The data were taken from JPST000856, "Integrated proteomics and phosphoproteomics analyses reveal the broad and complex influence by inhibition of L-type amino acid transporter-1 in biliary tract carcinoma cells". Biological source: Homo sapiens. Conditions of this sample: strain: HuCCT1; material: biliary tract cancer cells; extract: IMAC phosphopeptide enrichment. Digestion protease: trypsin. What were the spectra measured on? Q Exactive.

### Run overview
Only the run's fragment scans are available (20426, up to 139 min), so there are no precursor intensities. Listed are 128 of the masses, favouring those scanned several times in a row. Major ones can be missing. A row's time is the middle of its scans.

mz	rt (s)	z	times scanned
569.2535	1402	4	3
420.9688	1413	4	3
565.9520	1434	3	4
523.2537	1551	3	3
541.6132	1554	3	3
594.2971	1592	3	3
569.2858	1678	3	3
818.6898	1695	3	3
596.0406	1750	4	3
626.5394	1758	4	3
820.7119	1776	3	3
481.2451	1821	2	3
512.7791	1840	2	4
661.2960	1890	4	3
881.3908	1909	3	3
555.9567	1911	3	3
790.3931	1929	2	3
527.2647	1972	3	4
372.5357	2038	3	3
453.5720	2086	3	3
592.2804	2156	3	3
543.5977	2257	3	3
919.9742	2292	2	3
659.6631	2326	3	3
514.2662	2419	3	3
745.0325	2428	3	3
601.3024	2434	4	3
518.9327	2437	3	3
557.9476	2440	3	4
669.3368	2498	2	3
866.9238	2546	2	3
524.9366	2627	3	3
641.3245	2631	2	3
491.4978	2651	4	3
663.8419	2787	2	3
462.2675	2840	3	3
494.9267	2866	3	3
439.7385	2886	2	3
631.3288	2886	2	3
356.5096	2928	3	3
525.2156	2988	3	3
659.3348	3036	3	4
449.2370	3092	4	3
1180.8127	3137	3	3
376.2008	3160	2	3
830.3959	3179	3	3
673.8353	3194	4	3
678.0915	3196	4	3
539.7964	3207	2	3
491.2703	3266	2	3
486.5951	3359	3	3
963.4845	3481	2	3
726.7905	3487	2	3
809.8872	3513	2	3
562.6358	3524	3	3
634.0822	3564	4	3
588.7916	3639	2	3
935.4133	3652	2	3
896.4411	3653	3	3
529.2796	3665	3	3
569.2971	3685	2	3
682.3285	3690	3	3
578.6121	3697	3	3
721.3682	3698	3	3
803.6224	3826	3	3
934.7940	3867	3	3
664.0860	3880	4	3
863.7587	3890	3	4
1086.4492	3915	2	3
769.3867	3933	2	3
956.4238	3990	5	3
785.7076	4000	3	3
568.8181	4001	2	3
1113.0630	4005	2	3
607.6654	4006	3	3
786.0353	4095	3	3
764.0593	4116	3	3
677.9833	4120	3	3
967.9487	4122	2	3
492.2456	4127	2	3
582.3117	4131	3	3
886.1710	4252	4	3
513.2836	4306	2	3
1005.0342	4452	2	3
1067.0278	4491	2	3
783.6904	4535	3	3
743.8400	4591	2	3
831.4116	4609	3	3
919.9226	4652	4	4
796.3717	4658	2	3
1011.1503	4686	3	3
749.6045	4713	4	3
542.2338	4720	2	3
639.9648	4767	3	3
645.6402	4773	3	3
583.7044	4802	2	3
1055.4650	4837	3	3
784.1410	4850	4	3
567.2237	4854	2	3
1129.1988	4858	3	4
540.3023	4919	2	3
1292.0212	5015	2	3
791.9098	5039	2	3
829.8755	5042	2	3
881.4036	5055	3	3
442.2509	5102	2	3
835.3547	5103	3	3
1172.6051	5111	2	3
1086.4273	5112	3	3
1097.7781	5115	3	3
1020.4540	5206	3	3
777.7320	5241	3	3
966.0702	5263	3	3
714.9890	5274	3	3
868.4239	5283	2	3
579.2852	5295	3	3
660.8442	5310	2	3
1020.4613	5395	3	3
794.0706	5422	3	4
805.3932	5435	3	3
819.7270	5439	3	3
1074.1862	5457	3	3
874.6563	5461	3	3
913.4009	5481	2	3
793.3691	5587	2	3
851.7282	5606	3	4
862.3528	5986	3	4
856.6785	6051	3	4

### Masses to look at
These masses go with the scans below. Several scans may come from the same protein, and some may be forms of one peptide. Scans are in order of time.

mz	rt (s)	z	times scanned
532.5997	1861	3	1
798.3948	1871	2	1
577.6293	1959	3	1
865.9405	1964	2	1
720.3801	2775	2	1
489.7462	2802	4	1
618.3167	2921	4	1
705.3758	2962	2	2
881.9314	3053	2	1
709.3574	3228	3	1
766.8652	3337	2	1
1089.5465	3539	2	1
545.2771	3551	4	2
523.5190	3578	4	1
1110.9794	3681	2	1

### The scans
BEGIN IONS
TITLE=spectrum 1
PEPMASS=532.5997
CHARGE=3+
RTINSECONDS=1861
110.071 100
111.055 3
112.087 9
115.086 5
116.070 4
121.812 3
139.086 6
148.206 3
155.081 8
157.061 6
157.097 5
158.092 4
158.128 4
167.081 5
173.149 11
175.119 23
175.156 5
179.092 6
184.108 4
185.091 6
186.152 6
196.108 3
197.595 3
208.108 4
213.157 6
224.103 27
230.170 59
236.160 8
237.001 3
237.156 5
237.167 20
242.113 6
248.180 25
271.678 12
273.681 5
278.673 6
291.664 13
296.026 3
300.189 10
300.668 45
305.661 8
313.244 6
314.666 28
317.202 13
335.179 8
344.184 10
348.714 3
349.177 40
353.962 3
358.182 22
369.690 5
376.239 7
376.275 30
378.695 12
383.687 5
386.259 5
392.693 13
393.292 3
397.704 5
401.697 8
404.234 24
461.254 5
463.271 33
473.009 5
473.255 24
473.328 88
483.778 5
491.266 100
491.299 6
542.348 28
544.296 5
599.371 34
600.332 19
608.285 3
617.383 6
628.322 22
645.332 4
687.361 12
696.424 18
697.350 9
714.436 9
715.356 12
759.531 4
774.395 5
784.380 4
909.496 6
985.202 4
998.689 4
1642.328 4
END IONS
Identified fragments:
110.071,imm(H)
155.081,int. PG
157.097,int. SP-28
167.081,int. SP-18
185.091,int. SP
224.103,int. SPG-18
230.170,whole tag
237.167,y2^2
242.113,int. SPG
271.678,y3-98^2
300.189,y4-98^2
305.661,b4-18^2
314.666,b4^2
317.202,b1
348.714,y5-98^2
349.177,y4^2
358.182,b5^2
376.239,a2
376.275,y1
392.693,b6-18^2
397.704,y5^2
401.697,b6^2
404.234,b2
463.271,a3
473.255,b3-18
473.328,y2
491.266,b3
542.348,y3-98
599.371,y4-98
600.332,a4
628.322,b4
687.361,a5
696.424,y5-98
697.350,y4
715.356,b5
784.380,b6-18
Likeliest peptide: [+229.1629]-SSSHSSPGS[+79.9663]PK[+229.1629]
Confidence: high, 98%
Lower-ranked matches: nothing close
Source protein: Zinc finger CCHC domain-containing protein 8 (ZCCHC8, Q6NZY4)

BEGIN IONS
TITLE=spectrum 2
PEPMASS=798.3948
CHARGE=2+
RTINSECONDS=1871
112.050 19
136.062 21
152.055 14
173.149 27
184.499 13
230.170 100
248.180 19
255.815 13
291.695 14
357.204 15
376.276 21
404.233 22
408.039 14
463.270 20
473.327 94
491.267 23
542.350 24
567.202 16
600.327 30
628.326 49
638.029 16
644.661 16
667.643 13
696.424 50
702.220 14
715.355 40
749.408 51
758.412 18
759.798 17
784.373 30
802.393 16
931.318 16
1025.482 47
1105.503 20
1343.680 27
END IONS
Same neutral mass as scan 1, at another charge and at about the same time. Shared peaks include scan 1's b2, b3, b4, b5, y1 and y2.
Identified fragments:
230.170,whole tag
376.276,y1
404.233,b2
463.270,a3
473.327,y2
491.267,b3
542.350,y3-98
600.327,a4
628.326,b4
696.424,y5-98
715.355,b5
749.408,precursor-98^2
784.373,b6-18
802.393,b6
1025.482,b9-98
Likeliest peptide: [+229.1629]-SSSHSSPGS[+79.9663]PK[+229.1629]
Confidence: high, 99%
Lower-ranked matches: nothing close
Source protein: Zinc finger CCHC domain-containing protein 8 (ZCCHC8, Q6NZY4)

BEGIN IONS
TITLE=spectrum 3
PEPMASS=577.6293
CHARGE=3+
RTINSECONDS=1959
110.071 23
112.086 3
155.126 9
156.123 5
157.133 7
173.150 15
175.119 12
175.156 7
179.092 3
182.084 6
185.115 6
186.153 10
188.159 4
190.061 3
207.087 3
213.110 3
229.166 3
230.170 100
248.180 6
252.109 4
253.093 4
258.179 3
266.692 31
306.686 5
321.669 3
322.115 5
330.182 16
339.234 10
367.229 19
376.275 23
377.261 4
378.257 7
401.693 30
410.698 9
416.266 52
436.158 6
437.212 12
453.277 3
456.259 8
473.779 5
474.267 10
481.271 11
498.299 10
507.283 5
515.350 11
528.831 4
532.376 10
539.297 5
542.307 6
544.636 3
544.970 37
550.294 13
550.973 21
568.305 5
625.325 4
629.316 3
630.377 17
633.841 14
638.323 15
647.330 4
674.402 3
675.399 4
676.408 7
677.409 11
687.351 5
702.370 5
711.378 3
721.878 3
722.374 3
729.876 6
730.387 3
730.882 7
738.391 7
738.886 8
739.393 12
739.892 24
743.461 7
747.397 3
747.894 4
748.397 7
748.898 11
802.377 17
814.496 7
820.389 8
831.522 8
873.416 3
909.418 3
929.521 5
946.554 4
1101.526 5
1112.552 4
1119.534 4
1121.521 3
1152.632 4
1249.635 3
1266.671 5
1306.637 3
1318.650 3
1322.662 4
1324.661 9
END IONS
Identified fragments:
110.071,imm(H)
112.086,imm(R-17)
230.170,whole tag
253.093,int. HD
258.179,y2-17^2
266.692,y2^2
339.234,a1
367.229,b1
376.275,y1
401.693,b5-98^2
416.266,y5^2
437.212,b6-98^2
453.277,a2
456.259,int. ALDR
473.779,y6^2
481.271,b2
515.350,y2-17
532.376,y2
542.307,y7^2
544.970,precursor-98^3
550.294,b3-98
629.316,b9-98^2
630.377,y3-17
633.841,y9-98^2
687.351,b4-98
743.461,y4-17
802.377,b5-98
814.496,y5-17
831.522,y5
873.416,b6-98
929.521,y6-17
946.554,y6
1101.526,b8-98
1152.632,y8-98
1266.671,y9-98
Likeliest peptide: [+229.1629]-HNS[+79.9663]HDALDRK[+229.1629]
Confidence: high, 99%
Lower-ranked matches: nothing close
Source protein: Sciellin (SCEL, O95171)

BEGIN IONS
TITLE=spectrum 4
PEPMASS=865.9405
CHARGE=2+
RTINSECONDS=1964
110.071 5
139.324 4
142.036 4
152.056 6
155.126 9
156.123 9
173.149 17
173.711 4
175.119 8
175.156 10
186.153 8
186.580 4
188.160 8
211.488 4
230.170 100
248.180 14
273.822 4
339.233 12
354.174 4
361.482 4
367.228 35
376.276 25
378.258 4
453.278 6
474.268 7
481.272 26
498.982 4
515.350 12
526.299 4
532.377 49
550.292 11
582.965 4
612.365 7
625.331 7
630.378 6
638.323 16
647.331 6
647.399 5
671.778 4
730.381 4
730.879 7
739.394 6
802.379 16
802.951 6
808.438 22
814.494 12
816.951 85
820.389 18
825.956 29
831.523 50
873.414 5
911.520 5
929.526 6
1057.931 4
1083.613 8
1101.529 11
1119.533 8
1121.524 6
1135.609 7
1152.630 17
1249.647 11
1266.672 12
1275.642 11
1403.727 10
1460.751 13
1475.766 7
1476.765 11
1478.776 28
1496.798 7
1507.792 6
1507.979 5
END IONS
Same neutral mass as scan 3, in a different charge state and at about the same time. Recurring here: scan 3's b1, b2, y1, y2 and y5.
Identified fragments:
110.071,imm(H)
230.170,whole tag
339.233,a1
367.228,b1
376.276,y1
453.278,a2
481.272,b2
515.350,y2-17
532.377,y2
550.292,b3-98
630.378,y3-17
647.399,y3
802.379,b5-98
814.494,y5-17
816.951,precursor-98^2
831.523,y5
873.414,b6-98
929.526,y6-17
1083.613,y7
1101.529,b8-98
1152.630,y8-98
1266.672,y9-98
Likeliest peptide: [+229.1629]-HNS[+79.9663]HDALDRK[+229.1629]
Confidence: high, 99%
Lower-ranked matches: nothing close
Source protein: Sciellin (SCEL, O95171)

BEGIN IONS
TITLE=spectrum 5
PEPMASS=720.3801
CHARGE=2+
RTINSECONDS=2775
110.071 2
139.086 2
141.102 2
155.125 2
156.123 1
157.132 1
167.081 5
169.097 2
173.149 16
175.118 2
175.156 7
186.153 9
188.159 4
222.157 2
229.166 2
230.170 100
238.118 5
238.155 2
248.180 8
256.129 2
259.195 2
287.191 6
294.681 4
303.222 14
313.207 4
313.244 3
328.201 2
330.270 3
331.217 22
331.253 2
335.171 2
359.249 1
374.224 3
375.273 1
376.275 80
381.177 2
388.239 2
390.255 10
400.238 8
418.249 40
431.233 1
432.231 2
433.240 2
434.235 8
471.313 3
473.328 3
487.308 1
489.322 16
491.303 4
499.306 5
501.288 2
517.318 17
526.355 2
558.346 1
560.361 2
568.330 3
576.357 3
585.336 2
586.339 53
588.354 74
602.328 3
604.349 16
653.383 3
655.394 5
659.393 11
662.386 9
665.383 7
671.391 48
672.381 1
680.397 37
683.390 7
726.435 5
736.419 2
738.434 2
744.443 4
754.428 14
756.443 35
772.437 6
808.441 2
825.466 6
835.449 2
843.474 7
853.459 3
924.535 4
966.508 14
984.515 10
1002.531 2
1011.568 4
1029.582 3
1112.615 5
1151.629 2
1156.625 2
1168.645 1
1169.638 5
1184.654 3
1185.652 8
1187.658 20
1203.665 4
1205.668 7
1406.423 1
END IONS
Identified fragments:
141.102,int. PA-28
169.097,int. PA
230.170,whole tag
303.222,a1
331.217,b1
359.249,y1-17
376.275,y1
381.177,int. PAPD
390.255,a2
400.238,b2-18
418.249,b2
489.322,a3
491.303,y2
499.306,b3-18
517.318,b3
586.339,b4-98
588.354,y3
659.393,y4
671.391,precursor-98^2
683.390,b5-98
738.434,y5-18
754.428,b6-98
756.443,y5
825.466,y6-98
924.535,y7-98
966.508,b8-98
1011.568,y8-98
Likeliest peptide: [+229.1629]-TSVS[+79.9663]PAPDK[+229.1629]
Confidence: high, 99%
Lower-ranked matches: nothing close
Source protein: Zinc finger protein 217 (ZNF217, O75362)

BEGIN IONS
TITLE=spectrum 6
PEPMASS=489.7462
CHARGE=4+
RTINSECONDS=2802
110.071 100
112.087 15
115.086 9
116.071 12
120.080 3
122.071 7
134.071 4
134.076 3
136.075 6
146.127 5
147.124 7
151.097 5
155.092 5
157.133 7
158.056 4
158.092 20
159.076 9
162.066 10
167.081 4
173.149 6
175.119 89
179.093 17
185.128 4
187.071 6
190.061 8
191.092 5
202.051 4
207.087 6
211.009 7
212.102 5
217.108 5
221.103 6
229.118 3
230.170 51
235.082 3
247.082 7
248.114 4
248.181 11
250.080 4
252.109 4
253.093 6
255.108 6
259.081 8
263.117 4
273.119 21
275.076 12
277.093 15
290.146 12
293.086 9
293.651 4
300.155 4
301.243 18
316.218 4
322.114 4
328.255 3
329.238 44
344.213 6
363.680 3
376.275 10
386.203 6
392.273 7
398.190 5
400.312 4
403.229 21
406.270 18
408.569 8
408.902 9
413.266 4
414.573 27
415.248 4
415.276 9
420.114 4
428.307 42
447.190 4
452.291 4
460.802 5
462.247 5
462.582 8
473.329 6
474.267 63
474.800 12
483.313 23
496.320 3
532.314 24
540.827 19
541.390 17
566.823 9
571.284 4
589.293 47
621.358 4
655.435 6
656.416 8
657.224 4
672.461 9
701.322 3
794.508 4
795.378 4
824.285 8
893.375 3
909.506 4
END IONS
Identified fragments:
110.071,imm(H)
112.087,imm(R-17)
157.133,int. AL-28
158.092,y1-17
159.076,int. DA-28
175.119,y1
185.128,int. AL
187.071,int. DA
229.118,int. LD
230.170,whole tag
253.093,int. HN[+0.9840]
273.119,y2-17
290.146,y2
300.155,int. DAL
301.243,a1
329.238,b1
363.680,y6^2
386.203,y3-17
398.190,y7-98^2
400.312,a2
403.229,y3
406.270,b5^2
428.307,b2
474.267,y4
474.800,b6^2
532.314,b7^2
541.390,b3
566.823,b8-98^2
571.284,y5-18
589.293,y5
655.435,b4
794.508,b5-17
795.378,y7-98
Likeliest peptide: [+229.1629]-VVLNRHN[+0.9840]S[+79.9663]HDALDR
Confidence: fairly high, 90%
Lower-ranked matches: nothing close
Source protein: Sciellin (SCEL, O95171)

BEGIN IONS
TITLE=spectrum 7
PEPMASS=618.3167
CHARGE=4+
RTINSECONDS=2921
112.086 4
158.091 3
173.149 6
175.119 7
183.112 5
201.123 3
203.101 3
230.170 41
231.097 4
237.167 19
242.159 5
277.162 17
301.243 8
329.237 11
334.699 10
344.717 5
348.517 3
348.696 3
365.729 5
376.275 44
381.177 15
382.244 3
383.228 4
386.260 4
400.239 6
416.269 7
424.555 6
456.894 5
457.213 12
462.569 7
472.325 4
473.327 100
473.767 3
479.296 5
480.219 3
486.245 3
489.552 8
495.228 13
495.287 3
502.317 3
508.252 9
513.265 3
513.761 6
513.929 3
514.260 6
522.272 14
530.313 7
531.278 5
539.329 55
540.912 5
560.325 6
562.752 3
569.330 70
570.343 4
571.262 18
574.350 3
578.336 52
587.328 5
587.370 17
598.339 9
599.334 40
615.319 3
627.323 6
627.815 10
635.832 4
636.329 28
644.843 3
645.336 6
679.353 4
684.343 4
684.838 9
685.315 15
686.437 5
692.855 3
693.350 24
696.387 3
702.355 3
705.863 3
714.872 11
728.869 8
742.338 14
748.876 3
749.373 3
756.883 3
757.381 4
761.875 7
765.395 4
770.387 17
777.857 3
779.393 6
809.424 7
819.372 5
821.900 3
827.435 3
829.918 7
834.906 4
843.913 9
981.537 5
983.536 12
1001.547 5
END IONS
Identified fragments:
112.086,imm(R-17)
230.170,whole tag
237.167,y2^2
365.729,b4^2
376.275,y1
381.177,b7^3
400.239,b2-18
457.213,b9^3
473.327,y2
495.228,b10^3
522.272,b7-98^2
562.752,b7-17^2
570.343,y3-17
571.262,b7^2
574.350,b3
587.370,y3
636.329,b9-98^2
685.315,b9^2
686.437,y4
693.350,b10-98^2
728.869,b11-98^2
742.338,b10^2
777.857,b11^2
779.393,b12-98^2
819.372,b12-18^2
821.900,y13-98^2
843.913,b13-98^2
Likeliest peptide: [+229.1629]-TSRRS[+79.9663]EDLDNATEVNPK[+229.1629]
Confidence: high, 98%
Lower-ranked matches: nothing close
Source protein: Sciellin (SCEL, O95171)

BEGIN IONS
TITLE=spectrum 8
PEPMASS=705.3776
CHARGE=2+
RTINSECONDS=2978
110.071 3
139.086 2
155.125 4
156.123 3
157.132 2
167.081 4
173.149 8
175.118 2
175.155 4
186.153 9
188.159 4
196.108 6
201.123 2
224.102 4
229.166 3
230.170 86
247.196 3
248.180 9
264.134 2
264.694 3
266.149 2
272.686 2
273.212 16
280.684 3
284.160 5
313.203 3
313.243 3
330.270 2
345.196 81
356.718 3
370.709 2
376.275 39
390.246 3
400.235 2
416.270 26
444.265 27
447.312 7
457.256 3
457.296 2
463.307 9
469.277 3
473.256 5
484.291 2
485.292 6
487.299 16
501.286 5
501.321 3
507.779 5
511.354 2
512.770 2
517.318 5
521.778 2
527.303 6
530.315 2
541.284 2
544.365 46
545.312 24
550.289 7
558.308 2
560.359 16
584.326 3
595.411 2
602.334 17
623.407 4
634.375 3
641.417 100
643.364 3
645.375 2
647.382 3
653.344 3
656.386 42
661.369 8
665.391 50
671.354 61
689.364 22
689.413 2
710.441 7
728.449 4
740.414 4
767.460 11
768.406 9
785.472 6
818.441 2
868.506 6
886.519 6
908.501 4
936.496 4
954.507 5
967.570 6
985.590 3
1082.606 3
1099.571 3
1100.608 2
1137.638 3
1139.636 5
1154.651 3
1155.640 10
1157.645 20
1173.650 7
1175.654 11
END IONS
Identified fragments:
201.123,int. VT
230.170,whole tag
266.149,int. PPA
345.196,b1
376.275,y1
416.270,a2
444.265,b2
447.312,y2
484.291,y8-98^2
517.318,a3
527.303,b3-18
544.365,y3
545.312,b3
584.326,b4-18
602.334,b4
623.407,y4-18
641.417,y4
656.386,precursor-98^2
671.354,b5-98
710.441,y5-98
767.460,y6-98
768.406,b6-98
868.506,y7-98
936.496,b8-98
967.570,y8-98
Likeliest peptide: [+229.1629]-DVTGS[+79.9663]PPAK[+229.1629]
Confidence: high, 99%
Lower-ranked matches: nothing close
Source protein: Zinc finger protein 217 (ZNF217, O75362)

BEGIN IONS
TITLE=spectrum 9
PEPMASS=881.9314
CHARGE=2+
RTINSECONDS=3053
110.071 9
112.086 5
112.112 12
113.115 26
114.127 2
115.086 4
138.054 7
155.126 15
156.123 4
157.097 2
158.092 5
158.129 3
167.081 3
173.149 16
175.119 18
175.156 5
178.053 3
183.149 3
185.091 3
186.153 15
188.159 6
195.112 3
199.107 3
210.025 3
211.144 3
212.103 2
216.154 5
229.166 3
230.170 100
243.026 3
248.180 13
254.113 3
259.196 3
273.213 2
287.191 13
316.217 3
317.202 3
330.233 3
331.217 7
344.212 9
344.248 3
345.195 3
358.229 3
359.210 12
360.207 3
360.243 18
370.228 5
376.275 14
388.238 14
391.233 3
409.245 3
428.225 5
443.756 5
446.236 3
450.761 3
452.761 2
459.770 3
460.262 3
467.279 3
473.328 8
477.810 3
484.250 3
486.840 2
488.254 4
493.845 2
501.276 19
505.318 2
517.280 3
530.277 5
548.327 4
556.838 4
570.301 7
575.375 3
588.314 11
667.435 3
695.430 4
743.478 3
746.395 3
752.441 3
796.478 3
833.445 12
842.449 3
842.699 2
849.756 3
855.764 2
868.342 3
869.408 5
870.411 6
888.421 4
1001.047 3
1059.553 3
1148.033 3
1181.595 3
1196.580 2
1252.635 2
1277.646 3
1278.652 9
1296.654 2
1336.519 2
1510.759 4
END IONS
Identified fragments:
112.086,imm(R-17)
158.092,y1-17
175.119,y1
230.170,whole tag
259.196,a1
287.191,b1
360.243,a2
370.228,b2-18
388.238,b2
467.279,b3-18
484.250,y4-17
501.276,y4
570.301,y5-98
667.435,a5
695.430,b5
796.478,b6
869.408,y8-98
1277.646,y12-98
Likeliest peptide: [+229.1629]-GTPPLTPSDS[+79.9663]PQTR
Confidence: medium, 65%
Lower-ranked matches: [+229.1629]-GTPPLTPS[+79.9663]DSPQTR - very low, 30%
Source protein: Zinc finger CCHC domain-containing protein 8 (ZCCHC8, Q6NZY4)

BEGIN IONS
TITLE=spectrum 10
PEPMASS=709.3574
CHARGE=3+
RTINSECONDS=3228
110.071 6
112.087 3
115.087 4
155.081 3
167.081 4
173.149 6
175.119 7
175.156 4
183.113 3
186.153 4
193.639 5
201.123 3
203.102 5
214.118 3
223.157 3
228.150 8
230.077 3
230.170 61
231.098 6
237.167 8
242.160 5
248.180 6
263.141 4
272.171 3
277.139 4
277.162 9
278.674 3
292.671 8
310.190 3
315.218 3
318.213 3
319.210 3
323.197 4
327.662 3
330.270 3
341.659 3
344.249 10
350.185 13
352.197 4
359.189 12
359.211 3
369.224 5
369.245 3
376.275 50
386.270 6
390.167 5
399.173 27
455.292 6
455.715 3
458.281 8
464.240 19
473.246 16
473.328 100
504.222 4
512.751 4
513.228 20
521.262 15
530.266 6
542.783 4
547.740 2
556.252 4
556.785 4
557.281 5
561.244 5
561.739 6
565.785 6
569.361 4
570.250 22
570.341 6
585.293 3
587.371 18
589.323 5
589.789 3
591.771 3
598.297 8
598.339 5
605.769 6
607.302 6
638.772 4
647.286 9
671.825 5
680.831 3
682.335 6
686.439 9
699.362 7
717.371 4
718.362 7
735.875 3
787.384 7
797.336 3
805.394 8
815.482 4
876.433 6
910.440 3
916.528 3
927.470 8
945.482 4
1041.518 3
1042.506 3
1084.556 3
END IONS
Against scan 7, this peptide measures about 344.19 Da lighter. Shared peaks include scan 7's y1, y2, y2^2, y3 and y4. Shifted by that mass, divided by the ion's charge: that scan's b4^2 to 193.639 (b1^2 here), b7^2 to 399.173 (b4^2 here), b9^2 to 513.228 (b6^2 here), b10^2 to 570.250 (b7^2 here), b11^2 to 605.769 (b8^2 here).
Identified fragments:
112.087,imm(R-17)
193.639,b1^2
203.102,int. TE-28
214.118,int. VN
228.150,b2-98^2
230.077,int. DN
230.170,whole tag
231.098,int. TE
237.167,y2^2
277.139,b2^2
292.671,b3-98^2
341.659,b3^2
350.185,b4-98^2
376.275,y1
386.270,b1
390.167,b4-18^2
399.173,b4^2
455.292,b2-98
455.715,b5^2
464.240,b6-98^2
473.328,y2
504.222,b6-18^2
513.228,b6^2
521.262,b7-98^2
556.785,b8-98^2
557.281,b8-98^2 M+1
561.244,b7-18^2
561.739,b7-17^2
569.361,y3-18
570.250,b7^2
570.341,y3-17
587.371,y3
605.769,b8^2
607.302,b9-98^2
647.286,b9-18^2
671.825,b10-98^2
686.439,y4
699.362,b4-98
797.336,b4
815.482,y5
916.528,y6
927.470,b6-98
1041.518,b7-98
Likeliest peptide: [+229.1629]-RS[+79.9663]EDLDNATEVNPK[+229.1629]
Confidence: high, 99%
Lower-ranked matches: nothing close
Source protein: Sciellin (SCEL, O95171)

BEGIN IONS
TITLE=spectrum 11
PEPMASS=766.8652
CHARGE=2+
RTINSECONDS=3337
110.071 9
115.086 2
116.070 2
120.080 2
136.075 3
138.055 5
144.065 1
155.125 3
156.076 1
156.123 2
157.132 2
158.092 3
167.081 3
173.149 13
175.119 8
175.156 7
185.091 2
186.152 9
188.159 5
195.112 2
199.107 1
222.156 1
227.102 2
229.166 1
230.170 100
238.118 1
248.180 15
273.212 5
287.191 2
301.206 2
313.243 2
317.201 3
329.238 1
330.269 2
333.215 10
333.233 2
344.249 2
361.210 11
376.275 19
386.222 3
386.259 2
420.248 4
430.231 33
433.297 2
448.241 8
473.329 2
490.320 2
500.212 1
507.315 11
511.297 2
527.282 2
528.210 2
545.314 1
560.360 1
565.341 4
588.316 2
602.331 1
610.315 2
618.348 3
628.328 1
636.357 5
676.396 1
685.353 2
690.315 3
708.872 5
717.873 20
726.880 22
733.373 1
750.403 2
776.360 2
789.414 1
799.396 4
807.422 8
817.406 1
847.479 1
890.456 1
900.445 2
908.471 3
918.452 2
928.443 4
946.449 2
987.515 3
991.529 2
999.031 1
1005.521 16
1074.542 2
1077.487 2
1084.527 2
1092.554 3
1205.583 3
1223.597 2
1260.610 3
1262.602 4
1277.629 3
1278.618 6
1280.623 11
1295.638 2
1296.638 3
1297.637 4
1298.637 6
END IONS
Identified fragments:
230.170,whole tag
333.215,a1
361.210,b1
376.275,y1
430.231,b2-98
500.212,a2
507.315,y2
527.282,b3-98
528.210,b2
618.348,y3-18
628.328,b4-98
636.357,y3
685.353,b5-98
717.873,precursor-98^2
733.373,y4-17
750.403,y4
789.414,y5-18
799.396,b6-98
807.422,y5
890.456,y6-18
908.471,y6
928.443,b7-98
987.515,y7-18
1005.521,y7
1074.542,y8-98
Likeliest peptide: [+229.1629]-MS[+79.9663]PTGNEMK[+229.1629]
Confidence: high, 99%
Lower-ranked matches: nothing close
Source protein: Sciellin (SCEL, O95171)

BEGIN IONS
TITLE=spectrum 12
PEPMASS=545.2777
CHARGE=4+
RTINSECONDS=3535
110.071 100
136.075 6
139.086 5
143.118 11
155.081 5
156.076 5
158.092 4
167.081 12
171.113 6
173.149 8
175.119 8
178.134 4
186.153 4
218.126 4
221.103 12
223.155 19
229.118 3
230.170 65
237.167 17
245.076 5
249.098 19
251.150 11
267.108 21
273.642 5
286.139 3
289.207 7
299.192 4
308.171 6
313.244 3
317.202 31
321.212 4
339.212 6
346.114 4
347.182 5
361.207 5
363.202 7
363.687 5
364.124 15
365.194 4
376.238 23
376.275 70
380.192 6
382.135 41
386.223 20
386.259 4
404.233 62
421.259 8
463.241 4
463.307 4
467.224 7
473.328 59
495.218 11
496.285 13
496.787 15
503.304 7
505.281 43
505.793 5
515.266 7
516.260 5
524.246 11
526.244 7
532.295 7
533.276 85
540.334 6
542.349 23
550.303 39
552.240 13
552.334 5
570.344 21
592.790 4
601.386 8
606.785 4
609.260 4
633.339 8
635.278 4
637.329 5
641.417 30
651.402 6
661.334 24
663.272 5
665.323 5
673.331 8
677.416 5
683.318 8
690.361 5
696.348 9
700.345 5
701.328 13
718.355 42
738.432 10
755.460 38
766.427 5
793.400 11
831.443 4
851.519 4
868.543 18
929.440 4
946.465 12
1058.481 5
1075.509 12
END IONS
Identified fragments:
110.071,imm(H)
143.118,int. GL-28
171.113,int. GL
223.155,int. HI-28
229.118,int. LD
230.170,whole tag
237.167,y2^2
245.076,int. DE
249.098,int. EH-18
251.150,int. HI
267.108,int. EH
286.139,int. GLD
289.207,a1
317.202,b1
321.212,y4-98^2
346.114,int. VS[+79.9663]P-18
364.124,int. VS[+79.9663]P
365.194,int. HIN
376.238,a2
376.275,y1
380.192,int. EHI
382.135,int. DEH
386.223,b2-18
404.233,b2
473.328,y2
495.218,int. LDEH
503.304,y7-98^2
505.281,a3
515.266,b3-18
533.276,b3
542.349,y3-98
606.785,b9^2
633.339,a4
641.417,y4-98
661.334,b4
665.323,y9-18^2
690.361,a5
700.345,b5-18
701.328,b5-17
718.355,b5
755.460,y5-98
831.443,b6
868.543,y6-98
929.440,b7-17
946.465,b7
1058.481,b8-17
1075.509,b8
Likeliest peptide: [+229.1629]-SSEQGLDEHINVS[+79.9663]PK[+229.1629]
Confidence: high, 99%
Lower-ranked matches: nothing close
Source protein: Sciellin (SCEL, O95171)

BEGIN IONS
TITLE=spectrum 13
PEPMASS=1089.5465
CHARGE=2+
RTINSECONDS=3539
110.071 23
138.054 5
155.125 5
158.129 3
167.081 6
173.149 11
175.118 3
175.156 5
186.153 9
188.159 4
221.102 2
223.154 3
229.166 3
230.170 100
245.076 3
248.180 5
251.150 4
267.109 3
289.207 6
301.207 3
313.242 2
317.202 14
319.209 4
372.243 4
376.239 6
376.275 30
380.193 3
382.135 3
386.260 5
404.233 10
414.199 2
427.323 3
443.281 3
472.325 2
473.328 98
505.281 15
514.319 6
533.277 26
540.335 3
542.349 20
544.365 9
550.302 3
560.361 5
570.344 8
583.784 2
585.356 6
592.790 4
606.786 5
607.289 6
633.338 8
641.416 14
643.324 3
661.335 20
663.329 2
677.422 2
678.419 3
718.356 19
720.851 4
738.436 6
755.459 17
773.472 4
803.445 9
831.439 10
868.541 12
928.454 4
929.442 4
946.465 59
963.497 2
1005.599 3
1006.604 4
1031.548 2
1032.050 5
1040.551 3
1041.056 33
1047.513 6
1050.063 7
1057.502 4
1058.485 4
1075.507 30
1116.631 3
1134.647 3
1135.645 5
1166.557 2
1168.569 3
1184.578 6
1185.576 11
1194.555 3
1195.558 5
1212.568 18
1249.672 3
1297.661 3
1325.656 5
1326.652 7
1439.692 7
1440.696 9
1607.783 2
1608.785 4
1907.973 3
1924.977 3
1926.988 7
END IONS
The same neutral mass as scan 12, at another charge and at about the same time. Shared peaks include scan 12's b4, b5, b6, b7, b8, b9^2, y1 and y2.
Identified fragments:
110.071,imm(H)
223.154,int. HI-28
230.170,whole tag
245.076,int. DE
251.150,int. HI
267.109,int. EH
289.207,a1
317.202,b1
376.239,a2
376.275,y1
380.193,int. EHI
382.135,int. DEH
404.233,b2
414.199,int. QGLD
473.328,y2
505.281,a3
533.277,b3
542.349,y3-98
606.786,b9^2
607.289,b9^2 M+1
633.338,a4
641.416,y4-98
643.324,b4-18
661.335,b4
663.329,b10^2
718.356,b5
755.459,y5-98
803.445,a6
831.439,b6
868.541,y6-98
928.454,b7-18
929.442,b7-17
946.465,b7
1005.599,y7-98
1006.604,y7-98 M+1
1040.551,precursor-98^2
1047.513,a8
1057.502,b8-18
1058.485,b8-17
1075.507,b8
1134.647,y8-98
1184.578,a9
1194.555,b9-18
1195.558,b9-18 M+1
1212.568,b9
1249.672,y9-98
1297.661,a10
1325.656,b10
1326.652,b10 M+1
1439.692,b11
1440.696,b11 M+1
1607.783,b13-98
1608.785,b13-98 M+1
Likeliest peptide: [+229.1629]-SSEQGLDEHINVS[+79.9663]PK[+229.1629]
Confidence: high, 99%
Lower-ranked matches: nothing close
Source protein: Sciellin (SCEL, O95171)

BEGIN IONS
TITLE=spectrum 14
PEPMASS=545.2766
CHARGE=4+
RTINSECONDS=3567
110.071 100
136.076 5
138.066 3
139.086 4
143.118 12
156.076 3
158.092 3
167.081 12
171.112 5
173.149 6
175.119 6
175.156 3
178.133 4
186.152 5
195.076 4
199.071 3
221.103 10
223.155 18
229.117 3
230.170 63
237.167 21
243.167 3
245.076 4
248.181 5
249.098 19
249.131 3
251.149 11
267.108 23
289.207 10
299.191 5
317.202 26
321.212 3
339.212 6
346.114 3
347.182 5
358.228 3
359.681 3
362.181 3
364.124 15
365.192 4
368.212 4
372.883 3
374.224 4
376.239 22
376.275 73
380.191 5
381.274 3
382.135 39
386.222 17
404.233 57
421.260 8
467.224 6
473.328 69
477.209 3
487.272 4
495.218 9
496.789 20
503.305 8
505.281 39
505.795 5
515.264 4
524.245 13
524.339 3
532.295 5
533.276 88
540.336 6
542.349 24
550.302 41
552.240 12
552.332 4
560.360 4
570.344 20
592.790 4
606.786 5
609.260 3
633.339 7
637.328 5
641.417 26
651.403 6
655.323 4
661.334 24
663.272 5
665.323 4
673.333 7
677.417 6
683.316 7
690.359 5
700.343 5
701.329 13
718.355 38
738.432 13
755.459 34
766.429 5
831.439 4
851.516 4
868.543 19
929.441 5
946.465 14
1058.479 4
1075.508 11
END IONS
The same neutral mass as scan 13, in a different charge state and at about the same time. Recurring here: scan 13's b4, b5, b6, b7, b8, b9^2, y1 and y2.
Identified fragments:
110.071,imm(H)
143.118,int. GL-28
171.112,int. GL
223.155,int. HI-28
229.117,int. LD
230.170,whole tag
237.167,y2^2
245.076,int. DE
249.098,int. EH-18
251.149,int. HI
267.108,int. EH
289.207,a1
317.202,b1
321.212,y4-98^2
346.114,int. VS[+79.9663]P-18
362.181,int. EHI-18
364.124,int. VS[+79.9663]P
365.192,int. HIN
376.239,a2
376.275,y1
380.191,int. EHI
382.135,int. DEH
386.222,b2-18
404.233,b2
473.328,y2
495.218,int. LDEH
503.305,y7-98^2
505.281,a3
515.264,b3-18
533.276,b3
542.349,y3-98
606.786,b9^2
633.339,a4
641.417,y4-98
661.334,b4
665.323,y9-18^2
690.359,a5
700.343,b5-18
701.329,b5-17
718.355,b5
755.459,y5-98
831.439,b6
868.543,y6-98
929.441,b7-17
946.465,b7
1058.479,b8-17
1075.508,b8
Likeliest peptide: [+229.1629]-SSEQGLDEHINVS[+79.9663]PK[+229.1629]
Confidence: high, 99%
Lower-ranked matches: nothing close
Source protein: Sciellin (SCEL, O95171)

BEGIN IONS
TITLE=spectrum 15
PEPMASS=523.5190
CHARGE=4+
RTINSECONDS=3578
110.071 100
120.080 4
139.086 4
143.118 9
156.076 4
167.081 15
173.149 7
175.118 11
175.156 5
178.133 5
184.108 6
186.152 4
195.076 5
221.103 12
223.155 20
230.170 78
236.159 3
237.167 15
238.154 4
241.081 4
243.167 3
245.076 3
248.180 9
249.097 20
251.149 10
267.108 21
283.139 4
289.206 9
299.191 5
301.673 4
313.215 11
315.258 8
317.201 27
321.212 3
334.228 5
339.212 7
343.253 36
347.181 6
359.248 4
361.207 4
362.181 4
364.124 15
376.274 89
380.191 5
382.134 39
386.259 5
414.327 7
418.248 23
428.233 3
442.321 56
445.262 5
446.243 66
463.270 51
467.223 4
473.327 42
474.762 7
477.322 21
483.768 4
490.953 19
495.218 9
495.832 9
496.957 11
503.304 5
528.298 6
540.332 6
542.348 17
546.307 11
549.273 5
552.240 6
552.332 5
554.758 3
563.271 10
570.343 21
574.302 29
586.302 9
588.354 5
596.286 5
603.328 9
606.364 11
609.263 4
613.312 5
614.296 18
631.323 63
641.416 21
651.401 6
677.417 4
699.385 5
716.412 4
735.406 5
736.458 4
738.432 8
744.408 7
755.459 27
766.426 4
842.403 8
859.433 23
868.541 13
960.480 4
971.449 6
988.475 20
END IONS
Compared with scan 14, this peptide measures about 87.03 Da lighter. Recurring here: that scan's b1, y1, y2 and y2^2. Moved by the same mass: scan 14's b3 to 446.243 (b2 here), b4 to 574.302 (b3 here), b5 to 631.323 (b4 here), b6 to 744.408 (b5 here), b7 to 859.433 (b6 here).
Identified fragments:
110.071,imm(H)
223.155,int. HI-28
230.170,whole tag
237.167,y2^2
245.076,int. DE
249.097,int. EH-18
251.149,int. HI
267.108,int. EH
289.206,a1
317.201,b1
321.212,y4-98^2
359.248,y1-17
364.124,int. VS[+79.9663]P
376.274,y1
380.191,y11^4
382.134,int. DEH
418.248,a2
428.233,b2-18
446.243,b2
473.327,y2
474.762,y6-18^2
483.768,y6^2
495.218,int. LDEH
503.304,y7-98^2
542.348,y3-98
546.307,a3
549.273,y12^3
554.758,b8-17^2
563.271,b8^2
574.302,b3
603.328,a4
613.312,b4-18
614.296,b4-17
631.323,b4
641.416,y4-98
716.412,a5
744.408,b5
755.459,y5-98
842.403,b6-17
859.433,b6
868.541,y6-98
960.480,a7
971.449,b7-17
988.475,b7
Likeliest peptide: [+229.1629]-SEQGLDEHINVS[+79.9663]PK[+229.1629]
Confidence: high, 99%
Lower-ranked matches: nothing close
Source protein: Sciellin (SCEL, O95171)

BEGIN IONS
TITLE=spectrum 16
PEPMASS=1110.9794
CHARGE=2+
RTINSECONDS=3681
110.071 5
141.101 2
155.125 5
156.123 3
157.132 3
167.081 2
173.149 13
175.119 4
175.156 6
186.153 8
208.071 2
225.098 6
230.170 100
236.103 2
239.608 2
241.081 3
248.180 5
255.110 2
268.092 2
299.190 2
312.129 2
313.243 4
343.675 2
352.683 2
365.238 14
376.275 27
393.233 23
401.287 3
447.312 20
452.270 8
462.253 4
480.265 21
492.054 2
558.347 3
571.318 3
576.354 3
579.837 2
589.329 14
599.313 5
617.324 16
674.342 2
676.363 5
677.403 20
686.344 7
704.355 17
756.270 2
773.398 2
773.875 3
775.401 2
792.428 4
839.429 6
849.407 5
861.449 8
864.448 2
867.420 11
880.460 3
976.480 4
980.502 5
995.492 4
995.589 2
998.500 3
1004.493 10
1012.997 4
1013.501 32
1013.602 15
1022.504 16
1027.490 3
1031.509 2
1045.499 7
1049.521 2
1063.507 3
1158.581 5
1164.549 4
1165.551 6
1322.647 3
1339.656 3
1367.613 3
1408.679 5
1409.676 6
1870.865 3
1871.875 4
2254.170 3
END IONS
Identified fragments:
110.071,imm(H)
225.098,int. SH
230.170,whole tag
312.129,int. SHS
365.238,a1
376.275,y1
393.233,b1
447.312,y2
452.270,a2
462.253,b2-18
480.265,b2
558.347,y3-18
576.354,y3
589.329,a3
599.313,b3-18
617.324,b3
676.363,a4
677.403,y4
686.344,b4-18
704.355,b4
775.401,y5-17
792.428,y5
839.429,a5
849.407,b5-18
861.449,y6-98
867.420,b5
976.480,y7-98
980.502,b6
1049.521,b7-98
1164.549,b8-98
Likeliest peptide: [+229.1629]-YSHSYLS[+79.9663]DS[+79.9663]DTEAK[+229.1629]
Confidence: fairly high, 95%
Lower-ranked matches: nothing close
Source protein: Unconventional myosin-XVIIIa (MYO18A, Q92614)

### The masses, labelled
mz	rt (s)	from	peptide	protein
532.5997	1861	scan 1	[+229.1629]-SSSHSSPGS[+79.9663]PK[+229.1629]	ZCCHC8
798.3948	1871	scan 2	[+229.1629]-SSSHSSPGS[+79.9663]PK[+229.1629]	ZCCHC8
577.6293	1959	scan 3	[+229.1629]-HNS[+79.9663]HDALDRK[+229.1629]	SCEL
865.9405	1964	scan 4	[+229.1629]-HNS[+79.9663]HDALDRK[+229.1629]	SCEL
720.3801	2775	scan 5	[+229.1629]-TSVS[+79.9663]PAPDK[+229.1629]	ZNF217
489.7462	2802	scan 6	[+229.1629]-VVLNRHN[+0.9840]S[+79.9663]HDALDR	SCEL
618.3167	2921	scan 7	[+229.1629]-TSRRS[+79.9663]EDLDNATEVNPK[+229.1629]	SCEL
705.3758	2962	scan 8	[+229.1629]-DVTGS[+79.9663]PPAK[+229.1629]	ZNF217
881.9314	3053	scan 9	[+229.1629]-GTPPLTPSDS[+79.9663]PQTR (site uncertain)	ZCCHC8
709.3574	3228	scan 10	[+229.1629]-RS[+79.9663]EDLDNATEVNPK[+229.1629]	SCEL
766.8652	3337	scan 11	[+229.1629]-MS[+79.9663]PTGNEMK[+229.1629]	SCEL
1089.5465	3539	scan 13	[+229.1629]-SSEQGLDEHINVS[+79.9663]PK[+229.1629]	SCEL
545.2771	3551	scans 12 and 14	[+229.1629]-SSEQGLDEHINVS[+79.9663]PK[+229.1629]	SCEL
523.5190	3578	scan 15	[+229.1629]-SEQGLDEHINVS[+79.9663]PK[+229.1629]	SCEL
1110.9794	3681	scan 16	[+229.1629]-YSHSYLS[+79.9663]DS[+79.9663]DTEAK[+229.1629]	MYO18A

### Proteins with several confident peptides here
- Scans 1, 2 and 9: 2 peptides of Zinc finger CCHC domain-containing protein 8 (ZCCHC8, Q6NZY4). These scans cover residues 419-429 and 491-504 of its 707 residues.
- Scans 3, 4, 6, 7, 10, 11, 12, 13, 14 and 15: 7 peptides of Sciellin (SCEL, O95171). These scans cover residues 9-17, 61-75, 343-359 and 463-477 of its 688 residues.
- Scans 5 and 8: 2 peptides of Zinc finger protein 217 (ZNF217, O75362). These scans cover residues 566-574 and 845-853 of its 1048 residues.